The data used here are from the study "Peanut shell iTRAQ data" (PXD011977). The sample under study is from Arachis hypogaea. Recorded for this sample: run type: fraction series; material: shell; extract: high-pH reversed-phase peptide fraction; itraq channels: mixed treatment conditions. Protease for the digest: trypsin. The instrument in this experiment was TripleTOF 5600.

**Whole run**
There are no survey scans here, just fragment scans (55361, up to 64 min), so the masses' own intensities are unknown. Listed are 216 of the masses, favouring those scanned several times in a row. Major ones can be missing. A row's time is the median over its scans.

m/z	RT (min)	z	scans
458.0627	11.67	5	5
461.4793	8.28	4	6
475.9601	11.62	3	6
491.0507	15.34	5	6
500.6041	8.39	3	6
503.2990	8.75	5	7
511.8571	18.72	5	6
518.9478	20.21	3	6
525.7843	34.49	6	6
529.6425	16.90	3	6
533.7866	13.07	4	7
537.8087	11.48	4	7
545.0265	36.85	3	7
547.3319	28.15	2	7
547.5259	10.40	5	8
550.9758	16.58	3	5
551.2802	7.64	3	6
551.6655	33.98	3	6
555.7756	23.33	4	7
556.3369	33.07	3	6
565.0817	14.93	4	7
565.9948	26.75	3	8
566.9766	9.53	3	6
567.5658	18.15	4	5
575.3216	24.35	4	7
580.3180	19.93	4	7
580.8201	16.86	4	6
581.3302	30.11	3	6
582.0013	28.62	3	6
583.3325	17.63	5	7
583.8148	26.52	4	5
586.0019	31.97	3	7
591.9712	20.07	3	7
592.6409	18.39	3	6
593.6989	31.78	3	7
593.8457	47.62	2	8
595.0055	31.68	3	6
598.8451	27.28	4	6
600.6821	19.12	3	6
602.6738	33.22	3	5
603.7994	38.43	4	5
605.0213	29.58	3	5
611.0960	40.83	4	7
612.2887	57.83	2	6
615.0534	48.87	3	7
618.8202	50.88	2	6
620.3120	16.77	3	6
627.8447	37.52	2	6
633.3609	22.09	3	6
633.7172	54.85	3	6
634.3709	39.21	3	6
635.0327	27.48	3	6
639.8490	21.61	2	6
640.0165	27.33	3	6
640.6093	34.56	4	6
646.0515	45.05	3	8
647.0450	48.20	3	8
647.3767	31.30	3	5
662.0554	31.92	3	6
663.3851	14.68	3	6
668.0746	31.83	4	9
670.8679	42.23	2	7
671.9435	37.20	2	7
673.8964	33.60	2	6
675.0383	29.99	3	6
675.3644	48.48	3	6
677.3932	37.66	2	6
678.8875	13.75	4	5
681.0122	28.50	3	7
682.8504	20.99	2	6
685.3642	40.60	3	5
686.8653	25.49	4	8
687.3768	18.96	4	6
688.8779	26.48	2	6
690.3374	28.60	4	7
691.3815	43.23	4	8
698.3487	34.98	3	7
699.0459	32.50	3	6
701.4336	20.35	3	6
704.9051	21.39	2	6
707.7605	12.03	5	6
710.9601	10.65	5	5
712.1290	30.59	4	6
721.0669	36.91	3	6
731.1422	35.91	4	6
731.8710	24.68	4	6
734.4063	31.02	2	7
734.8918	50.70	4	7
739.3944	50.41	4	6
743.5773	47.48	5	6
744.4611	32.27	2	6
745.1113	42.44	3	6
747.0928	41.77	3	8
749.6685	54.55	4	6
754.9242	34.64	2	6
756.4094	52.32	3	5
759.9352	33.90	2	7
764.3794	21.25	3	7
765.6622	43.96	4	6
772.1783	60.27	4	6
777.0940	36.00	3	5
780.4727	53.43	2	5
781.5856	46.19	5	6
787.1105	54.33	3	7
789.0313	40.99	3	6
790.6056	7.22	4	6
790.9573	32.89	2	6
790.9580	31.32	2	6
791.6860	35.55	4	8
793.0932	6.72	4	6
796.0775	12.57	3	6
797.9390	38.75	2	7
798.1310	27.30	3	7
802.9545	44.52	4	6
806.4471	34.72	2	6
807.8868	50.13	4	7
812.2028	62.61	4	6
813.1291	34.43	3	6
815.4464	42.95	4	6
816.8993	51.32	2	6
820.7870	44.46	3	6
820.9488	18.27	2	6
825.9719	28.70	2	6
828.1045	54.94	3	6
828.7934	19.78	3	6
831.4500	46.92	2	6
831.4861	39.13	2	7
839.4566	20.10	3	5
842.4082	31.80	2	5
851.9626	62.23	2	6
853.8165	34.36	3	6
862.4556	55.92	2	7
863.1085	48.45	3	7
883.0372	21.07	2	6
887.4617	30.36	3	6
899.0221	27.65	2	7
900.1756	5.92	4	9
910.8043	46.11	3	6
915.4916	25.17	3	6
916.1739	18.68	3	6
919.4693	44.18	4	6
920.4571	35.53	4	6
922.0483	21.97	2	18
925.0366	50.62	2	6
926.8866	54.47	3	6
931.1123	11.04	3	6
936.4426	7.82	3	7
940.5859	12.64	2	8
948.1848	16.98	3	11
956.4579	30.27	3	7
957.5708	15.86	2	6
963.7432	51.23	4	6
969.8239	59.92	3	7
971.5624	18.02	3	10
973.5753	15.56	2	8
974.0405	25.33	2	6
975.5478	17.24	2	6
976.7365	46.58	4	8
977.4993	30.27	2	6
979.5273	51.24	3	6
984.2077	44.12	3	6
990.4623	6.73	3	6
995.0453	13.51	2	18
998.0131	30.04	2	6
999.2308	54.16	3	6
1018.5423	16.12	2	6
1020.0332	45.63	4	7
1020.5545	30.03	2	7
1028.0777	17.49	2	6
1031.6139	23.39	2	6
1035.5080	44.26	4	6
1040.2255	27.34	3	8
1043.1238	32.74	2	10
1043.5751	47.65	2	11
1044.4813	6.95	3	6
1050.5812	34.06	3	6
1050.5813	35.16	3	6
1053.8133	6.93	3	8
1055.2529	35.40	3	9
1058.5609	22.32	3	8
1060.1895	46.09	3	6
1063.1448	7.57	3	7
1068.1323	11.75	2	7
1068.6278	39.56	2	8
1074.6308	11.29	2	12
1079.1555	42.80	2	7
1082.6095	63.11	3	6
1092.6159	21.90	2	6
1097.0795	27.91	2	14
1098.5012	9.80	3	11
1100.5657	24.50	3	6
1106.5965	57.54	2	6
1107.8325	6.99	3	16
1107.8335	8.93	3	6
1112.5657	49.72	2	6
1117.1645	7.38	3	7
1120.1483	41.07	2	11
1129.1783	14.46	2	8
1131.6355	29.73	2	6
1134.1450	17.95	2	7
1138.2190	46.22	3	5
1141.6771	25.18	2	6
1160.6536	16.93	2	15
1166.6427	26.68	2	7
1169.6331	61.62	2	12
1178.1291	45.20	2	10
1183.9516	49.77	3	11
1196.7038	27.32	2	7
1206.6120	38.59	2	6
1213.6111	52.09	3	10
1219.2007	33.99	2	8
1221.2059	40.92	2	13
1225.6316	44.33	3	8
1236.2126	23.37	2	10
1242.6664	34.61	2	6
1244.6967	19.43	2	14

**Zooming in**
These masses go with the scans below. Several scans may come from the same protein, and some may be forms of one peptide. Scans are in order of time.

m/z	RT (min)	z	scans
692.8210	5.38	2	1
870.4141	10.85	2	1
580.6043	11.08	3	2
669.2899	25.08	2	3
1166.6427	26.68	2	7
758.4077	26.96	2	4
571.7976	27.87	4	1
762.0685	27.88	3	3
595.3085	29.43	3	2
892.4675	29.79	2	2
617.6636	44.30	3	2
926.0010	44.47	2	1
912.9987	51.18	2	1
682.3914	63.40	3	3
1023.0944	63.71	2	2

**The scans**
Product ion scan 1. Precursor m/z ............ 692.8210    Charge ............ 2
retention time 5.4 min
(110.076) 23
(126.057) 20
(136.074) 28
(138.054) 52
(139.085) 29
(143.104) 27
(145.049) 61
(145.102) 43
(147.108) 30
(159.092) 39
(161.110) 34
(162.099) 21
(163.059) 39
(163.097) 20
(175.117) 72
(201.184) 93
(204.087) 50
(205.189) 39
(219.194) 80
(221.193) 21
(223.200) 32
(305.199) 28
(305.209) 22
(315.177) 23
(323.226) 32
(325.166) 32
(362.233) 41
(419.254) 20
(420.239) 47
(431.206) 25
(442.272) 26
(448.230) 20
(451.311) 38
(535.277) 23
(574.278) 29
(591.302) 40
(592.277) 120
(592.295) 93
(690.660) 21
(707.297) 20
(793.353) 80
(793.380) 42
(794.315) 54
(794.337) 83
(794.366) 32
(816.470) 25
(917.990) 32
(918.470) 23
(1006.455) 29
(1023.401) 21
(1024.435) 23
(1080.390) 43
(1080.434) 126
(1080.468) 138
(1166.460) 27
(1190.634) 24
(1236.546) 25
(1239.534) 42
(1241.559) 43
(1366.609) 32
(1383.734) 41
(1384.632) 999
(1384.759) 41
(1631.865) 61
Explained peaks: y1 +R = 175.117, y3 +SW = 448.230, y5 +GS = 592.277, y6 +D = 707.297, y7 +S = 794.337, y10 +GGD = 1023.401, b1 +[iTRAQ8plex]-G = 362.233, b2 +G = 419.254, b4 +GD = 591.302, b6 +SD = 793.353, b9 +GSS = 1024.435, y3-NH3 = 431.206, y5-H2O = 574.278, precursor = 1384.632, Imm-W = 159.092, whole tag = 305.209
Peptide matches:
- [iTRAQ8plex]-GGGDSDGSSWR 0.99
Protein: RRM domain-containing protein (Ahy_B03g068103, A0A445A903)

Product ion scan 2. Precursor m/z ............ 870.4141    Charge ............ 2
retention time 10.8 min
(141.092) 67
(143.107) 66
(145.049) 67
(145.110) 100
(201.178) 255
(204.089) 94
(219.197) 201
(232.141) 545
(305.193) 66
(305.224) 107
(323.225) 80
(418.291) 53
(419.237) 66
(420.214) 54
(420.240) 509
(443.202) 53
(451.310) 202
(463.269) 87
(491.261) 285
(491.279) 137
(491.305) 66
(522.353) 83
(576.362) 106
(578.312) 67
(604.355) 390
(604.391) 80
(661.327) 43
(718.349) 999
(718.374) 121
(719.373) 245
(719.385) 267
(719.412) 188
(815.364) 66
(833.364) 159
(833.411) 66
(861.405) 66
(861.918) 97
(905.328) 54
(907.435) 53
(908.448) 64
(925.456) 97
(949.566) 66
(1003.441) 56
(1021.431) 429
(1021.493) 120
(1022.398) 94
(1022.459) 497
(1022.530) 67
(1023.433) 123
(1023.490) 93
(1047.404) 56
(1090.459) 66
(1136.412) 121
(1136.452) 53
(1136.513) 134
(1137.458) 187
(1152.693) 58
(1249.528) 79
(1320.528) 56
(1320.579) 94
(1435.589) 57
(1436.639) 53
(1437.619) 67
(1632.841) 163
Explained peaks: y2 +GR = 232.141, y6 = 661.327, y7 +G = 718.349, y8 +N[Deamidated] = 833.364, y10 +GM = 1021.431, y11 +D = 1136.452, y12 +I = 1249.528, y13 +A = 1320.579, b1 +[iTRAQ8plex]-D = 420.240, b2 +A = 491.279, b3 +I = 604.355, b4 +D = 719.385, b6 +GM = 907.435, b7 +N[Deamidated] = 1022.459, y8-H2O = 815.364, y10-H2O = 1003.441, a3 = 576.362, precursor-H2O++ = 861.405
Peptide matches:
- [iTRAQ8plex]-DAIDGMN[Deamidated]GSNLDGR 0.99
Protein: RRM domain-containing protein (Ahy_B03g068103, A0A445A903)

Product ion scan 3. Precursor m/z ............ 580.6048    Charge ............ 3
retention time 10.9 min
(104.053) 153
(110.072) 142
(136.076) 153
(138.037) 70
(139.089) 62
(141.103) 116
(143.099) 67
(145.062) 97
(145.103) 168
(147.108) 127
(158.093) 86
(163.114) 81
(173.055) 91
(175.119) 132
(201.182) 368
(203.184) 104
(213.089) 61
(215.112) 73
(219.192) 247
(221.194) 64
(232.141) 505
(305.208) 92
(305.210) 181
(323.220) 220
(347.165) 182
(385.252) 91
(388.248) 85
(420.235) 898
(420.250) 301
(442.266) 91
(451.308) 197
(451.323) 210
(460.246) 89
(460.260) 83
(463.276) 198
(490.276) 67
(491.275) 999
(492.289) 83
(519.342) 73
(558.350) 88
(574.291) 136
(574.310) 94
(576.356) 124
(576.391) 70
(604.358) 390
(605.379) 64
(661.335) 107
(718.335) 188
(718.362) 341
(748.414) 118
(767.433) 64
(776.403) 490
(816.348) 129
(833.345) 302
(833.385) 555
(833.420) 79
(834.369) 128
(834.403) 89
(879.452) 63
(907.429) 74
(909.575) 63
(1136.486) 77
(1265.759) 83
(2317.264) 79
Same neutral mass as scan 2, in a different charge state and at about the same time. Recurring here: that scan's b1, b2, b3, b6, y2, y6 and y7.
Explained peaks: y1 +R = 175.119, y2 +G = 232.141, y3 +D = 347.165, y4 +L = 460.246, y5 +N = 574.291, y6 +S = 661.335, y7 +G = 718.335, y8 +N[Deamidated] = 833.385, y11 +DGM = 1136.486, b1 +[iTRAQ8plex]-D = 420.235, b2 +A = 491.275, b3 +I = 604.358, b5 +DG = 776.403, b6 +M = 907.429, y1-NH3 = 158.093, y2-NH3 = 215.112, y8-NH3 = 816.348, a2 = 463.276, a3 = 576.356, a5 = 748.414, a6 = 879.452, int GS = 145.062, int DG = 173.055, Imm-M = 104.053, whole tag = 305.210
Peptide matches:
- [iTRAQ8plex]-DAIDGMN[Deamidated]GSNLDGR 0.99
Protein: RRM domain-containing protein (Ahy_B03g068103, A0A445A903)

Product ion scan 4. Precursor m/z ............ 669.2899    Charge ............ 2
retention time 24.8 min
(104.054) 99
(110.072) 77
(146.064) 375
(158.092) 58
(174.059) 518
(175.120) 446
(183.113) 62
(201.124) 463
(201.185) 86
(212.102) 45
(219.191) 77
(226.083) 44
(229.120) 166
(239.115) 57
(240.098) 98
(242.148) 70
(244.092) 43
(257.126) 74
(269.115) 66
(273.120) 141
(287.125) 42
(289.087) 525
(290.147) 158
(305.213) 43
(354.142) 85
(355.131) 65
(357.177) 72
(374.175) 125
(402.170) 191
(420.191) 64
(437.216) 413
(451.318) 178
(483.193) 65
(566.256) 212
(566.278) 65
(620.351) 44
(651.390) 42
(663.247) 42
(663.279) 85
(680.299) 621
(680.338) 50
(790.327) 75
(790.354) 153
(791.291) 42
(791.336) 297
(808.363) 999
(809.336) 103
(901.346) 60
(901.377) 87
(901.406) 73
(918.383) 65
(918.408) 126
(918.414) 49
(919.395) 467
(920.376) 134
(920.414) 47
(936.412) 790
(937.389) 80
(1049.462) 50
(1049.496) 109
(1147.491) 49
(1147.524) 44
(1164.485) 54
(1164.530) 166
Explained peaks: y1 +R = 175.120, y2 +D = 290.147, y3 +F = 437.216, y4 +E = 566.256, y5 +N = 680.299, y6 +Q = 808.363, y7 +Q = 936.412, y8 +L = 1049.496, y9 +D = 1164.530, b1 +[Acetyl]-M = 174.059, b2 +D = 289.087, b3 +L = 402.170, b7 = 901.377, y1-NH3 = 158.092, y2-NH3 = 273.120, y3-NH3 = 420.191, y5-NH3 = 663.279, y6-H2O = 790.354, y6-NH3 = 791.336, y7-H2O = 918.408, y7-NH3 = 919.395, y9-NH3 = 1147.491, a1 = 146.064, a3 = 374.175, int DL-CO = 201.124, int NE-H2O = 226.083, int DL = 229.120, int NE = 244.092, int QQ = 257.126, int DLQ = 357.177, Imm-M = 104.054
Peptide matches:
- [Acetyl]-MDLQQNEFDR 0.99
Protein: Mitochondrial import receptor subunit TOM20 (Ahy_B10g106081, A0A444X9R9)

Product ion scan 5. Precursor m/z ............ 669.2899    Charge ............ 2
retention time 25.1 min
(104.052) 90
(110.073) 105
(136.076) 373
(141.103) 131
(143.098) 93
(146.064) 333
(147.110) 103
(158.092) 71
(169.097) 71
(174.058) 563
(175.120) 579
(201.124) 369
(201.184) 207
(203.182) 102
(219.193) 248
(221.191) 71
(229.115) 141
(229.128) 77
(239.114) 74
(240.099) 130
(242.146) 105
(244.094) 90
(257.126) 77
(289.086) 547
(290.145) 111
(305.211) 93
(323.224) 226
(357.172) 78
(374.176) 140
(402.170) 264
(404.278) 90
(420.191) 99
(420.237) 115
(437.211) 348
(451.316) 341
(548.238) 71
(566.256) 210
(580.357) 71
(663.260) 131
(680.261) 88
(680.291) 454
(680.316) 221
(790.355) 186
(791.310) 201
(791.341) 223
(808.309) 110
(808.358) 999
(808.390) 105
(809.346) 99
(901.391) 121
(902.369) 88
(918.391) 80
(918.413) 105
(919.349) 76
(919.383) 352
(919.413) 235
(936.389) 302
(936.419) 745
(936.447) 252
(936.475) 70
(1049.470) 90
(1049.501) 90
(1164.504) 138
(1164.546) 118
Same precursor as scan 4 and at about the same time. Recurring here: that scan's y1, y2, y3, y4, y5, y6, y7 and y8.
Explained peaks: y1 +R = 175.120, y2 +D = 290.145, y3 +F = 437.211, y4 +E = 566.256, y5 +N = 680.291, y6 +Q = 808.358, y7 +Q = 936.419, y8 +L = 1049.501, b1 +[Acetyl]-M = 174.058, b2 +D = 289.086, b3 +L = 402.170, y1-NH3 = 158.092, y3-NH3 = 420.191, y4-H2O = 548.238, y6-H2O = 790.355, y6-NH3 = 791.341, y7-H2O = 918.413, y7-NH3 = 919.383, a1 = 146.064, a3 = 374.176, int QQ-CO = 229.128, int NE = 244.094, int QQ = 257.126, Imm-M = 104.052
Peptide matches:
- [Acetyl]-MDLQQNEFDR 0.99
Protein: Mitochondrial import receptor subunit TOM20 (Ahy_B10g106081, A0A444X9R9)

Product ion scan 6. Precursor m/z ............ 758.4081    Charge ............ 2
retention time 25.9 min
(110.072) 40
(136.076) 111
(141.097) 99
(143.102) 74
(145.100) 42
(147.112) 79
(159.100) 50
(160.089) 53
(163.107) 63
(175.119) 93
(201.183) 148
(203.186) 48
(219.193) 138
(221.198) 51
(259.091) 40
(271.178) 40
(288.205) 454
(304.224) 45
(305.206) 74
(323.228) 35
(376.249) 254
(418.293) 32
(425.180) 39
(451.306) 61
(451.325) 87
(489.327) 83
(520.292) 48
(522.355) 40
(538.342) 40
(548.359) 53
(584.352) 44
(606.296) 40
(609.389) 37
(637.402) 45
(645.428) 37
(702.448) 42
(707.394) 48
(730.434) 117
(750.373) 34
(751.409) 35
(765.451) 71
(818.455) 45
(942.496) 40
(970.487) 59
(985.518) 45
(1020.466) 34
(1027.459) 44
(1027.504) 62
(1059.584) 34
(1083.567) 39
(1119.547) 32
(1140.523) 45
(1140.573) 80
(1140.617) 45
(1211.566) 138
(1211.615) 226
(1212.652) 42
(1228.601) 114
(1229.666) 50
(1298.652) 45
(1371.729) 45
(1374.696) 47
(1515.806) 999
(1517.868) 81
Explained peaks: y1 +R = 175.119, y2 +I = 288.205, y8 = 1027.504, y9 +L = 1140.573, b1 +[iTRAQ8plex]-A = 376.249, b2 +L = 489.327, b4 +FE = 765.451, b8 = 1228.601, y2-NH3 = 271.178, y5-NH3 = 606.296, b8-NH3 = 1211.566, precursor = 1515.806, Imm-Y = 136.076
Peptide matches:
- [iTRAQ8plex]-ALFEQYGDIR 0.99
Protein: RRM domain-containing protein (Ahy_A03g013466, A0A445DVF2)

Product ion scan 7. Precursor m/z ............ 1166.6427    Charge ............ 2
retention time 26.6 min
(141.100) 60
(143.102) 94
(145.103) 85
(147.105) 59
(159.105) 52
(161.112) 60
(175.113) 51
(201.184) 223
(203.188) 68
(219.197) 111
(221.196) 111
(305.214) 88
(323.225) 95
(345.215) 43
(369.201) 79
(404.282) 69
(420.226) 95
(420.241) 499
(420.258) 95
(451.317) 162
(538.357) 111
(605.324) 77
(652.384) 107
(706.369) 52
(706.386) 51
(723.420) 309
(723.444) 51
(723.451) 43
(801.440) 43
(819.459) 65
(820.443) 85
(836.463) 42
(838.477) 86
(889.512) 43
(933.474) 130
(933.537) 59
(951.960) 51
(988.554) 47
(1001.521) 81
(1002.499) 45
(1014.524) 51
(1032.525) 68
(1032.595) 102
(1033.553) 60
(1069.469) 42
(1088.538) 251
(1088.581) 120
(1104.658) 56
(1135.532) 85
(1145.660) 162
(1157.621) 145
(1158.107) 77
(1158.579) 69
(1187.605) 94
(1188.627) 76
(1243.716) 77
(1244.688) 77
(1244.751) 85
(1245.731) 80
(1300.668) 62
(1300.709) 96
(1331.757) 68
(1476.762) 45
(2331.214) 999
Explained peaks: no ion series assigned
Peptide matches: none found

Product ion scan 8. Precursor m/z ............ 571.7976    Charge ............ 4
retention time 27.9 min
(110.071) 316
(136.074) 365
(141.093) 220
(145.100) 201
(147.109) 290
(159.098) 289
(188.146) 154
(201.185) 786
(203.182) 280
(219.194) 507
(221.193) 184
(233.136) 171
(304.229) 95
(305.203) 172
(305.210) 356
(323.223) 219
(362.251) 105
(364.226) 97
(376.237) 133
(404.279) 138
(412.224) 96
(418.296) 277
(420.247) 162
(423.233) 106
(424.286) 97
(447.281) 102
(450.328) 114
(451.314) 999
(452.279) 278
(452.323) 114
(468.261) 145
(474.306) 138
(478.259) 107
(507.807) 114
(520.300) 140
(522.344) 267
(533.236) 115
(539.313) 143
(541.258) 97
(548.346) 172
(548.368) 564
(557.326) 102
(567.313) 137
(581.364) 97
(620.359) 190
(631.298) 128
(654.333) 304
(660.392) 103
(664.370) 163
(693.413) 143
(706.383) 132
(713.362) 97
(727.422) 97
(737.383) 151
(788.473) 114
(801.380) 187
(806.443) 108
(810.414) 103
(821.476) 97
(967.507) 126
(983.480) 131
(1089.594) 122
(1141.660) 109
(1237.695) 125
Explained peaks: y1 +K[iTRAQ8plex] = 451.314, y2 +P = 548.368, y5 +SAD = 821.476, b1 +[iTRAQ8plex]-F = 452.279, b2 +S = 539.313, b3 +D = 654.333, b4 +M[Oxidation] = 801.380, y8-NH3 = 1089.594, a1 = 424.286, precursor-H2O++++ = 567.313, Imm-Y = 136.074, whole tag = 305.210
Peptide matches:
- [iTRAQ8plex]-FSDM[Oxidation]YTLTIASADPK[iTRAQ8plex] 0.99
Protein: Signal peptidase complex subunit 2 (Ahy_B07g087867, A0A444YD49)

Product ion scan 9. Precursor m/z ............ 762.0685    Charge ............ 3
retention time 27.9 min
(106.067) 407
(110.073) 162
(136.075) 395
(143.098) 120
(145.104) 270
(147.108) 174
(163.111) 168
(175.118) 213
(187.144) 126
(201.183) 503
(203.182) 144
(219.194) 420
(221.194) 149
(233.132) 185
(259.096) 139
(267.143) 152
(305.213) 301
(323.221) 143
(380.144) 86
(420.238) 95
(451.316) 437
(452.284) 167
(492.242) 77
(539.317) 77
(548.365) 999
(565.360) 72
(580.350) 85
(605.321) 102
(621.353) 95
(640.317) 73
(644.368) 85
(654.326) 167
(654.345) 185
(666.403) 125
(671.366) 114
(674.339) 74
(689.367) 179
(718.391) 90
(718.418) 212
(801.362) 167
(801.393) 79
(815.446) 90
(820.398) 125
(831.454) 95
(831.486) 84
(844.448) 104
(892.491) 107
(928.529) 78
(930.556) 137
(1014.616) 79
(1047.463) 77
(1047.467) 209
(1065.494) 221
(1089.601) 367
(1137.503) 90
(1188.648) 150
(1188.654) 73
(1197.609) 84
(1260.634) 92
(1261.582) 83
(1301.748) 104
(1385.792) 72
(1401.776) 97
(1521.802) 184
Same neutral mass as scan 8, in a different charge state and at about the same time. Shared peaks include that scan's b1, b2, b3, b4, y1 and y2.
Explained peaks: y1 +K[iTRAQ8plex] = 451.316, y2 +P = 548.365, y6 = 892.491, b1 +[iTRAQ8plex]-F = 452.284, b2 +S = 539.317, b3 +D = 654.345, b4 +M[Oxidation] = 801.362, b6 +YT = 1065.494, y8-NH3 = 1089.601, b6-H2O = 1047.467, Imm-Y = 136.075, whole tag = 305.213
Peptide matches:
- [iTRAQ8plex]-FSDM[Oxidation]YTLTIASADPK[iTRAQ8plex] 0.99
Protein: Signal peptidase complex subunit 2 (Ahy_B07g087867, A0A444YD49)

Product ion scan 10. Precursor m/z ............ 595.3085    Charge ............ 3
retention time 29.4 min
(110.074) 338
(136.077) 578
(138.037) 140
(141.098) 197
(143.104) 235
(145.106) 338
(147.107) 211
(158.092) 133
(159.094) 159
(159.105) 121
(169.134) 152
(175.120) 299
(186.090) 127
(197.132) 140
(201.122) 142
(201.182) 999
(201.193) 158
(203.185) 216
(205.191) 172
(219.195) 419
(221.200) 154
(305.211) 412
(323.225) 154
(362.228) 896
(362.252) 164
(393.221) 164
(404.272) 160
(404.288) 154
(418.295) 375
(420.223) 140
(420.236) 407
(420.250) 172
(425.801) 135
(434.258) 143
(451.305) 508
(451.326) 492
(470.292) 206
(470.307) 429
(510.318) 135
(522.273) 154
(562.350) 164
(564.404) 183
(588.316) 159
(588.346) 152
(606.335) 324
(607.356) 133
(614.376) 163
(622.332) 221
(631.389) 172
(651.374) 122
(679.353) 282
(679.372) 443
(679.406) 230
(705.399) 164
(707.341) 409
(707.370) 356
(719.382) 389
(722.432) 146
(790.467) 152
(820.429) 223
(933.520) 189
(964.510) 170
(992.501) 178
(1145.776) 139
Explained peaks: y1 +R = 175.120, y3 +AF = 393.221, y4 +E = 522.273, y6 +GQ = 707.341, y7 +L = 820.429, b1 +[iTRAQ8plex]-G = 362.228, b4 +PYG = 679.372, b7 +IGD = 964.510, y1-NH3 = 158.092, a4 = 651.374, Imm-Y = 136.077, whole tag = 305.211
Peptide matches:
- [iTRAQ8plex]-GPYGIGDLGQEAFR 0.99
Protein: 4-alpha-glucanotransferase (Ahy_B06g084118, A0A444YR98)

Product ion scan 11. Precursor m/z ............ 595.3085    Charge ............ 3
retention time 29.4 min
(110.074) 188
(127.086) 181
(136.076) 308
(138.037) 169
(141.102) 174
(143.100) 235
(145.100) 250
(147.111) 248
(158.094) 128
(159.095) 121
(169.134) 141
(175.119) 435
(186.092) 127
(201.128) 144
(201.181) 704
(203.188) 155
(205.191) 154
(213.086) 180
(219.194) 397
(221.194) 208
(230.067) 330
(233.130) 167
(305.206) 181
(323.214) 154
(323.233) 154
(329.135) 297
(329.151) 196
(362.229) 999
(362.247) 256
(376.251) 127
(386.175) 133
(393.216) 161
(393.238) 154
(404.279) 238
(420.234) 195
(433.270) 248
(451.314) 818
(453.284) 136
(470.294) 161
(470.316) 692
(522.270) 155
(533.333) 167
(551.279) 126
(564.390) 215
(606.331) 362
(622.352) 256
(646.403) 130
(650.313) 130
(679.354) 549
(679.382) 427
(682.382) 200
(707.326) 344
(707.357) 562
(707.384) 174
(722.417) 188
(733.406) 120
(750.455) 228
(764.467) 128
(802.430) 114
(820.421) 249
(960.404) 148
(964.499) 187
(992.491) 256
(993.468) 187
The same precursor as scan 10 and at about the same time. The peaks in common include scan 10's b1, b4, b7, y1, y4, y6 and y7.
Explained peaks: y1 +R = 175.119, y4 +EAF = 522.270, y6 +GQ = 707.357, y7 +L = 820.421, y9 +GD = 992.491, b1 +[iTRAQ8plex]-G = 362.229, b3 +PY = 622.352, b4 +G = 679.382, b7 +IGD = 964.499, y1-NH3 = 158.094, y7-H2O = 802.430, Imm-Y = 136.076
Peptide matches:
- [iTRAQ8plex]-GPYGIGDLGQEAFR 0.99
Protein: 4-alpha-glucanotransferase (Ahy_B06g084118, A0A444YR98)

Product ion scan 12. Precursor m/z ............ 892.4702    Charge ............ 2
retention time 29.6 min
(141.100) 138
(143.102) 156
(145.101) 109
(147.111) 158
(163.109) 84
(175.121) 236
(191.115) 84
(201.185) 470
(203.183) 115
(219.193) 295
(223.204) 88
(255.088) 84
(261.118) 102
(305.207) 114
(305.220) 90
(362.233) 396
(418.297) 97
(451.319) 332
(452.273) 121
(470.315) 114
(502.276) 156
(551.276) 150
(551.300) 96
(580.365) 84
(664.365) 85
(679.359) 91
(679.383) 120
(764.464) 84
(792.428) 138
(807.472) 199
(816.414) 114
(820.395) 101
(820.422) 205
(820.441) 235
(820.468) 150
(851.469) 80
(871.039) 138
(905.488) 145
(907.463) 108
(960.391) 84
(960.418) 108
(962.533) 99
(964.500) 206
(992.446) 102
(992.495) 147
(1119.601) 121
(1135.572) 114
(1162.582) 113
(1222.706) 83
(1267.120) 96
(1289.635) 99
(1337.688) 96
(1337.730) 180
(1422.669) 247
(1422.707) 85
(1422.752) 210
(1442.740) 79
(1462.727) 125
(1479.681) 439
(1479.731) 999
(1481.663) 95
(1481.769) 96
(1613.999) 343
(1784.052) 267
The same neutral mass as scan 10, at another charge and at about the same time. Recurring here: scan 10's b1, b4, b7, y1 and y7.
Explained peaks: y1 +R = 175.121, y7 = 820.422, y9 +GD = 992.495, y11 +GI = 1162.582, y13 +PY = 1422.707, b1 +[iTRAQ8plex]-G = 362.233, b4 +PYG = 679.383, b7 +IGD = 964.500, b12 = 1462.727
Peptide matches:
- [iTRAQ8plex]-GPYGIGDLGQEAFR 0.99
Protein: 4-alpha-glucanotransferase (Ahy_B06g084118, A0A444YR98)

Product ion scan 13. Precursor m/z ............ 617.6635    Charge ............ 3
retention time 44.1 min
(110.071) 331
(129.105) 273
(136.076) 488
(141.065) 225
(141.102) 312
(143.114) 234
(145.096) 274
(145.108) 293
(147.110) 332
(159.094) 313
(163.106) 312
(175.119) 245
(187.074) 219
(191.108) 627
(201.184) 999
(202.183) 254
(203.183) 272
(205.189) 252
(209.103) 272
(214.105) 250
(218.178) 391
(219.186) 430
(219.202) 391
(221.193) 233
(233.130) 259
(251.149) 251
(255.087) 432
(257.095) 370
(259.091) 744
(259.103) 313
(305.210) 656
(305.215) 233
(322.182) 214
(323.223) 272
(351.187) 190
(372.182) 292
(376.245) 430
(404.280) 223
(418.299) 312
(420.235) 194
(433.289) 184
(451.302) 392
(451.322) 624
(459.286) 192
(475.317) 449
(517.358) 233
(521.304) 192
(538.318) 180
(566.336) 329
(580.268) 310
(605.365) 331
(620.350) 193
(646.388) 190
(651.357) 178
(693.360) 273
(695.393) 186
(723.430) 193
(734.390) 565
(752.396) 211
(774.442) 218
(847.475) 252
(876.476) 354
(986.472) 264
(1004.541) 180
Explained peaks: y1 +R = 175.119, y7 = 876.476, b1 +[iTRAQ8plex]-A = 376.245, b3 +TQ = 605.365, b4 +E = 734.390, b5 +I = 847.475, b2-H2O = 459.286, whole tag = 305.210
Peptide matches:
- [iTRAQ8plex]-ATQEIQMLTNELR 0.90
Protein: MAR-binding filament-like protein (Ahy_A09g046570, A0A445BQ74)

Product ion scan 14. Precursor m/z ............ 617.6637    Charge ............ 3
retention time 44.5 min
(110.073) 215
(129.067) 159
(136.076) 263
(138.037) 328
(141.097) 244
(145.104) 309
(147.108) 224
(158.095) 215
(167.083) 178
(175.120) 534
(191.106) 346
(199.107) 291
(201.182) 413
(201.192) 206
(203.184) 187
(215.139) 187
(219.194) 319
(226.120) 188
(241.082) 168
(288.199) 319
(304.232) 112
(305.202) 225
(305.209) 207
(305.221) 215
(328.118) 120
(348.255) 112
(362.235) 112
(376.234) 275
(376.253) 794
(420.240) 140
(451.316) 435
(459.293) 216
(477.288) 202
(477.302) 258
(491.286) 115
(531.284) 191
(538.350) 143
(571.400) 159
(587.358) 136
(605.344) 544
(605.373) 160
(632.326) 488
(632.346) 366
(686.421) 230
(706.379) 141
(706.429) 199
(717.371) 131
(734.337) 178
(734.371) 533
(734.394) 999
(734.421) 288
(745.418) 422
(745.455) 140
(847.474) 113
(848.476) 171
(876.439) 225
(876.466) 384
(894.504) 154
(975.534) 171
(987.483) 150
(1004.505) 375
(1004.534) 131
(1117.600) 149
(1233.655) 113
Same precursor as scan 13 and at about the same time. The peaks in common include that scan's b1, b4, b5, y1 and y7.
Explained peaks: y1 +R = 175.120, y2 +L = 288.199, y4 +NE = 531.284, y5 +T = 632.346, y6 +L = 745.418, y7 +M = 876.466, y8 +Q = 1004.505, y9 +I = 1117.600, b1 +[iTRAQ8plex]-A = 376.253, b2 +T = 477.302, b3 +Q = 605.344, b4 +E = 734.394, b5 +I = 847.474, b6 +Q = 975.534, y1-NH3 = 158.095, y8-NH3 = 987.483, b2-H2O = 459.293, b4-NH3 = 717.371, a1 = 348.255, whole tag = 305.209
Peptide matches:
- [iTRAQ8plex]-ATQEIQMLTNELR 0.99
Protein: MAR-binding filament-like protein (Ahy_A09g046570, A0A445BQ74)

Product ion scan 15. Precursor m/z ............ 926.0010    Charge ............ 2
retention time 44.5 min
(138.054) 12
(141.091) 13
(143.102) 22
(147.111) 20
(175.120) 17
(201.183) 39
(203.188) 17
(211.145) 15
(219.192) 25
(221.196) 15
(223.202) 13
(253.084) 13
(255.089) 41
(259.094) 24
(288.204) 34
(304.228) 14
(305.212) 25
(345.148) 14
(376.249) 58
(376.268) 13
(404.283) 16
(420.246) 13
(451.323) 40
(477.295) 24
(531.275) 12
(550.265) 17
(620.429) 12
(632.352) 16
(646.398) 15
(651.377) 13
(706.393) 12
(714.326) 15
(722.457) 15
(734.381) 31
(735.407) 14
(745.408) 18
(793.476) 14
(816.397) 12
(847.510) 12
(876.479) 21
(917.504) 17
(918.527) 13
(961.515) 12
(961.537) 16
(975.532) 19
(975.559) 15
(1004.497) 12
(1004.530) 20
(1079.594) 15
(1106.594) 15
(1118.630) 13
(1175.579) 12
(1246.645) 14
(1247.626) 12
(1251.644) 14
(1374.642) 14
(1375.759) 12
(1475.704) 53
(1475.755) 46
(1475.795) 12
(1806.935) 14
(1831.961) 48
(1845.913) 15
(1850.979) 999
Same neutral mass as scan 14, in a different charge state and at about the same time. The peaks in common include that scan's b1, b2, b6, y1, y2 and y6.
Explained peaks: y1 +R = 175.120, y2 +L = 288.204, y6 = 745.408, y8 +QM = 1004.530, y10 +EI = 1246.645, y12 +TQ = 1475.755, b1 +[iTRAQ8plex]-A = 376.249, b2 +T = 477.295, b6 = 975.532, b7 +M = 1106.594, precursor-NH3++ = 917.504, whole tag = 305.212
Peptide matches:
- [iTRAQ8plex]-ATQEIQMLTNELR 0.90
Protein: MAR-binding filament-like protein (Ahy_A09g046570, A0A445BQ74)

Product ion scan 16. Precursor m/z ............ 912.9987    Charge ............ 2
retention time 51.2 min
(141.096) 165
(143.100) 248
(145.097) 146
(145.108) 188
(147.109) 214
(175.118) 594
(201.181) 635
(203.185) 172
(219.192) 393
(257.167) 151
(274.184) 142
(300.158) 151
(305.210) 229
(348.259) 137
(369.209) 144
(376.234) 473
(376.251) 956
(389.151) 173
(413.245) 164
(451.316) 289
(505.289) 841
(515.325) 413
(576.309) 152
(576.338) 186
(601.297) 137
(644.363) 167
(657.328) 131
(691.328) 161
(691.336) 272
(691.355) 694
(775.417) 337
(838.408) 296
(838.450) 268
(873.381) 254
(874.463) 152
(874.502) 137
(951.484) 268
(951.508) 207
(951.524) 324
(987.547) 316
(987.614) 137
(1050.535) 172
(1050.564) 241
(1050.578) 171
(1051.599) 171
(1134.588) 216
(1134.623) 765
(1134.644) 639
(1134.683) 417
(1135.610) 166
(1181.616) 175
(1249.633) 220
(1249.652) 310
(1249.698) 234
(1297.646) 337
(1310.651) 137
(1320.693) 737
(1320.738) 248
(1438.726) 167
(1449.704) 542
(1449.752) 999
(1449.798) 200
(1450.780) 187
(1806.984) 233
Explained peaks: y1 +R = 175.118, y2 +V = 274.184, y4 +QL = 515.325, y5 +E = 644.363, y6 +M = 775.417, y8 +LV = 987.547, y9 +F = 1134.644, y10 +D = 1249.652, y11 +A = 1320.693, y12 +E = 1449.752, b1 +[iTRAQ8plex]-A = 376.251, b2 +E = 505.289, b3 +A = 576.338, b4 +D = 691.355, b5 +F = 838.408, b6 +L = 951.508, b7 +V = 1050.578, b8 +M = 1181.616, b9 +E = 1310.651, b10 +Q = 1438.726, a1 = 348.259, int MEQ = 389.151, whole tag = 305.210
Peptide matches:
- [iTRAQ8plex]-AEADFLVMEQLVR 0.99
Protein: NEDD8-activating enzyme E1 regulatory subunit (Ahy_B03g067133, A0A445A5W6)

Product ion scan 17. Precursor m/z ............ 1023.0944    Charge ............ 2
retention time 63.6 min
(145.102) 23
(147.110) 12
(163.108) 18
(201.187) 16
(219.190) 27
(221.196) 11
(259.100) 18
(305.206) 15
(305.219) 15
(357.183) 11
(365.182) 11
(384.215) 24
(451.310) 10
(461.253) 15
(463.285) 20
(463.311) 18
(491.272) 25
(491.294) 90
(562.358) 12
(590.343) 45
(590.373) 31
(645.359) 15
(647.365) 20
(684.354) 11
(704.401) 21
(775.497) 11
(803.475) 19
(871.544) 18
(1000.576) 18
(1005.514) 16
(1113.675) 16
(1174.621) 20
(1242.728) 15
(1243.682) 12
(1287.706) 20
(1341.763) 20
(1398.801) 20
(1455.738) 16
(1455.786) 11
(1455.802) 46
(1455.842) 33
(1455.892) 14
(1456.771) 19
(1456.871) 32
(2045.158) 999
Explained peaks: y5 = 461.253, y7 +AI = 645.359, y9 +LI = 871.544, y10 +E = 1000.576, y11 +L = 1113.675, y12 +E = 1242.728, y13 +V = 1341.763, y14 +G = 1398.801, y15 +G = 1455.802, b1 +[iTRAQ8plex]-W = 491.294, b4 +VGG = 704.401, b5 +V = 803.475, b8 +ELE = 1174.621, b9 +L = 1287.706, a2 = 562.358, precursor = 2045.158
Peptide matches:
- [iTRAQ8plex]-WVGGVELELIAIATGGR 0.99
Protein: T-complex protein 1 subunit epsilon (Ahy_B10g101769, A0A444X0C6)

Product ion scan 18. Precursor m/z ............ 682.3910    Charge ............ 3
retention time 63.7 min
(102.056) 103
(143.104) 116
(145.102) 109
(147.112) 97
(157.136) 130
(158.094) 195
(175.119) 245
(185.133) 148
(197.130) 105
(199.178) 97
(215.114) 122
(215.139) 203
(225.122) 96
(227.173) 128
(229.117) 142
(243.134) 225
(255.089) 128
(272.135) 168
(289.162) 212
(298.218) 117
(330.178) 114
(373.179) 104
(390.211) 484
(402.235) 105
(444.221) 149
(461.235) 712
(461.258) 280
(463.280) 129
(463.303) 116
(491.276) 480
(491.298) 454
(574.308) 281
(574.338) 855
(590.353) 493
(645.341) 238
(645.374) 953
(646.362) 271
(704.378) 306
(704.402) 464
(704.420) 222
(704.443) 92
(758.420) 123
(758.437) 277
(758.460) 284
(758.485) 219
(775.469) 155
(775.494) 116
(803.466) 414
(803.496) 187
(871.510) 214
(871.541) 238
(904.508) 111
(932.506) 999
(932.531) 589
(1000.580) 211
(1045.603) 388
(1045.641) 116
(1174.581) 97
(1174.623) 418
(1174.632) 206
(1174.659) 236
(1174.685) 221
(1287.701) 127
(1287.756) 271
Same neutral mass as scan 17, in a different charge state and at about the same time. Shared peaks include scan 17's b1, b4, b5, b8, b9, y7, y9 and y10.
Explained peaks: y1 +R = 175.119, y3 +GG = 289.162, y4 +T = 390.211, y6 +IA = 574.338, y7 +A = 645.374, y8 +I = 758.460, y9 +L = 871.541, y10 +E = 1000.580, b1 +[iTRAQ8plex]-W = 491.298, b2 +V = 590.353, b4 +GG = 704.402, b5 +V = 803.466, b6 +E = 932.506, b7 +L = 1045.603, b8 +E = 1174.632, b9 +L = 1287.701, y1-NH3 = 158.094, y2-NH3 = 215.114, y3-NH3 = 272.135, y4-NH3 = 373.179, y5-NH3 = 444.221, a1 = 463.303, int EL-CO = 215.139, int EL-H2O = 225.122, int VE = 229.117, int EL = 243.134, Imm-E = 102.056
Peptide matches:
- [iTRAQ8plex]-WVGGVELELIAIATGGR 0.99
Protein: T-complex protein 1 subunit epsilon (Ahy_B10g101769, A0A444X0C6)

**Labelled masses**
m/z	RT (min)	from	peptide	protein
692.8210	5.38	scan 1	[iTRAQ8plex]-GGGDSDGSSWR	RRM domain-containing protein (A0A445A903)
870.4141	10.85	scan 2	[iTRAQ8plex]-DAIDGMN[Deamidated]GSNLDGR	RRM domain-containing protein (A0A445A903)
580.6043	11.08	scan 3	[iTRAQ8plex]-DAIDGMN[Deamidated]GSNLDGR	RRM domain-containing protein (A0A445A903)
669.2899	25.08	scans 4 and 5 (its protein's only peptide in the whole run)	[Acetyl]-MDLQQNEFDR	Mitochondrial import receptor subunit TOM20 (A0A444X9R9) (rests on one peptide)
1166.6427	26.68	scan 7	unlabelled	-
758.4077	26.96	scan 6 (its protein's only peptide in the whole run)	[iTRAQ8plex]-ALFEQYGDIR	RRM domain-containing protein (A0A445DVF2) (rests on one peptide)
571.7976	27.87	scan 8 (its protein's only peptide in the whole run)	[iTRAQ8plex]-FSDM[Oxidation]YTLTIASADPK[iTRAQ8plex]	Signal peptidase complex subunit 2 (A0A444YD49) (rests on one peptide)
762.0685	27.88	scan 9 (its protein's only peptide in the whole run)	[iTRAQ8plex]-FSDM[Oxidation]YTLTIASADPK[iTRAQ8plex]	Signal peptidase complex subunit 2 (A0A444YD49) (rests on one peptide)
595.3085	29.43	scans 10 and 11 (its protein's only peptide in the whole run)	[iTRAQ8plex]-GPYGIGDLGQEAFR	4-alpha-glucanotransferase (A0A444YR98) (rests on one peptide)
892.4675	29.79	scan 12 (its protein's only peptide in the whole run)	[iTRAQ8plex]-GPYGIGDLGQEAFR	4-alpha-glucanotransferase (A0A444YR98) (rests on one peptide)
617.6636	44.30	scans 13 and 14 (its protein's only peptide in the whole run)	[iTRAQ8plex]-ATQEIQMLTNELR	MAR-binding filament-like protein (A0A445BQ74) (rests on one peptide)
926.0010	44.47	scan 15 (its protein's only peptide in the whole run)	[iTRAQ8plex]-ATQEIQMLTNELR	MAR-binding filament-like protein (A0A445BQ74) (rests on one peptide)
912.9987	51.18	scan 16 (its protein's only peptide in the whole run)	[iTRAQ8plex]-AEADFLVMEQLVR	NEDD8-activating enzyme E1 regulatory subunit (A0A445A5W6) (rests on one peptide)
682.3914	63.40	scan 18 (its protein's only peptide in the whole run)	[iTRAQ8plex]-WVGGVELELIAIATGGR	T-complex protein 1 subunit epsilon (A0A444X0C6) (rests on one peptide)
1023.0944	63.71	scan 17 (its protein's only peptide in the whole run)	[iTRAQ8plex]-WVGGVELELIAIATGGR	T-complex protein 1 subunit epsilon (A0A444X0C6) (rests on one peptide)

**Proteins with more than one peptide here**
- Scans 1, 2 and 3: 2 peptides of RRM domain-containing protein (Ahy_B03g068103, A0A445A903). These scans cover residues 64-77 and 163-173 of its 174 residues.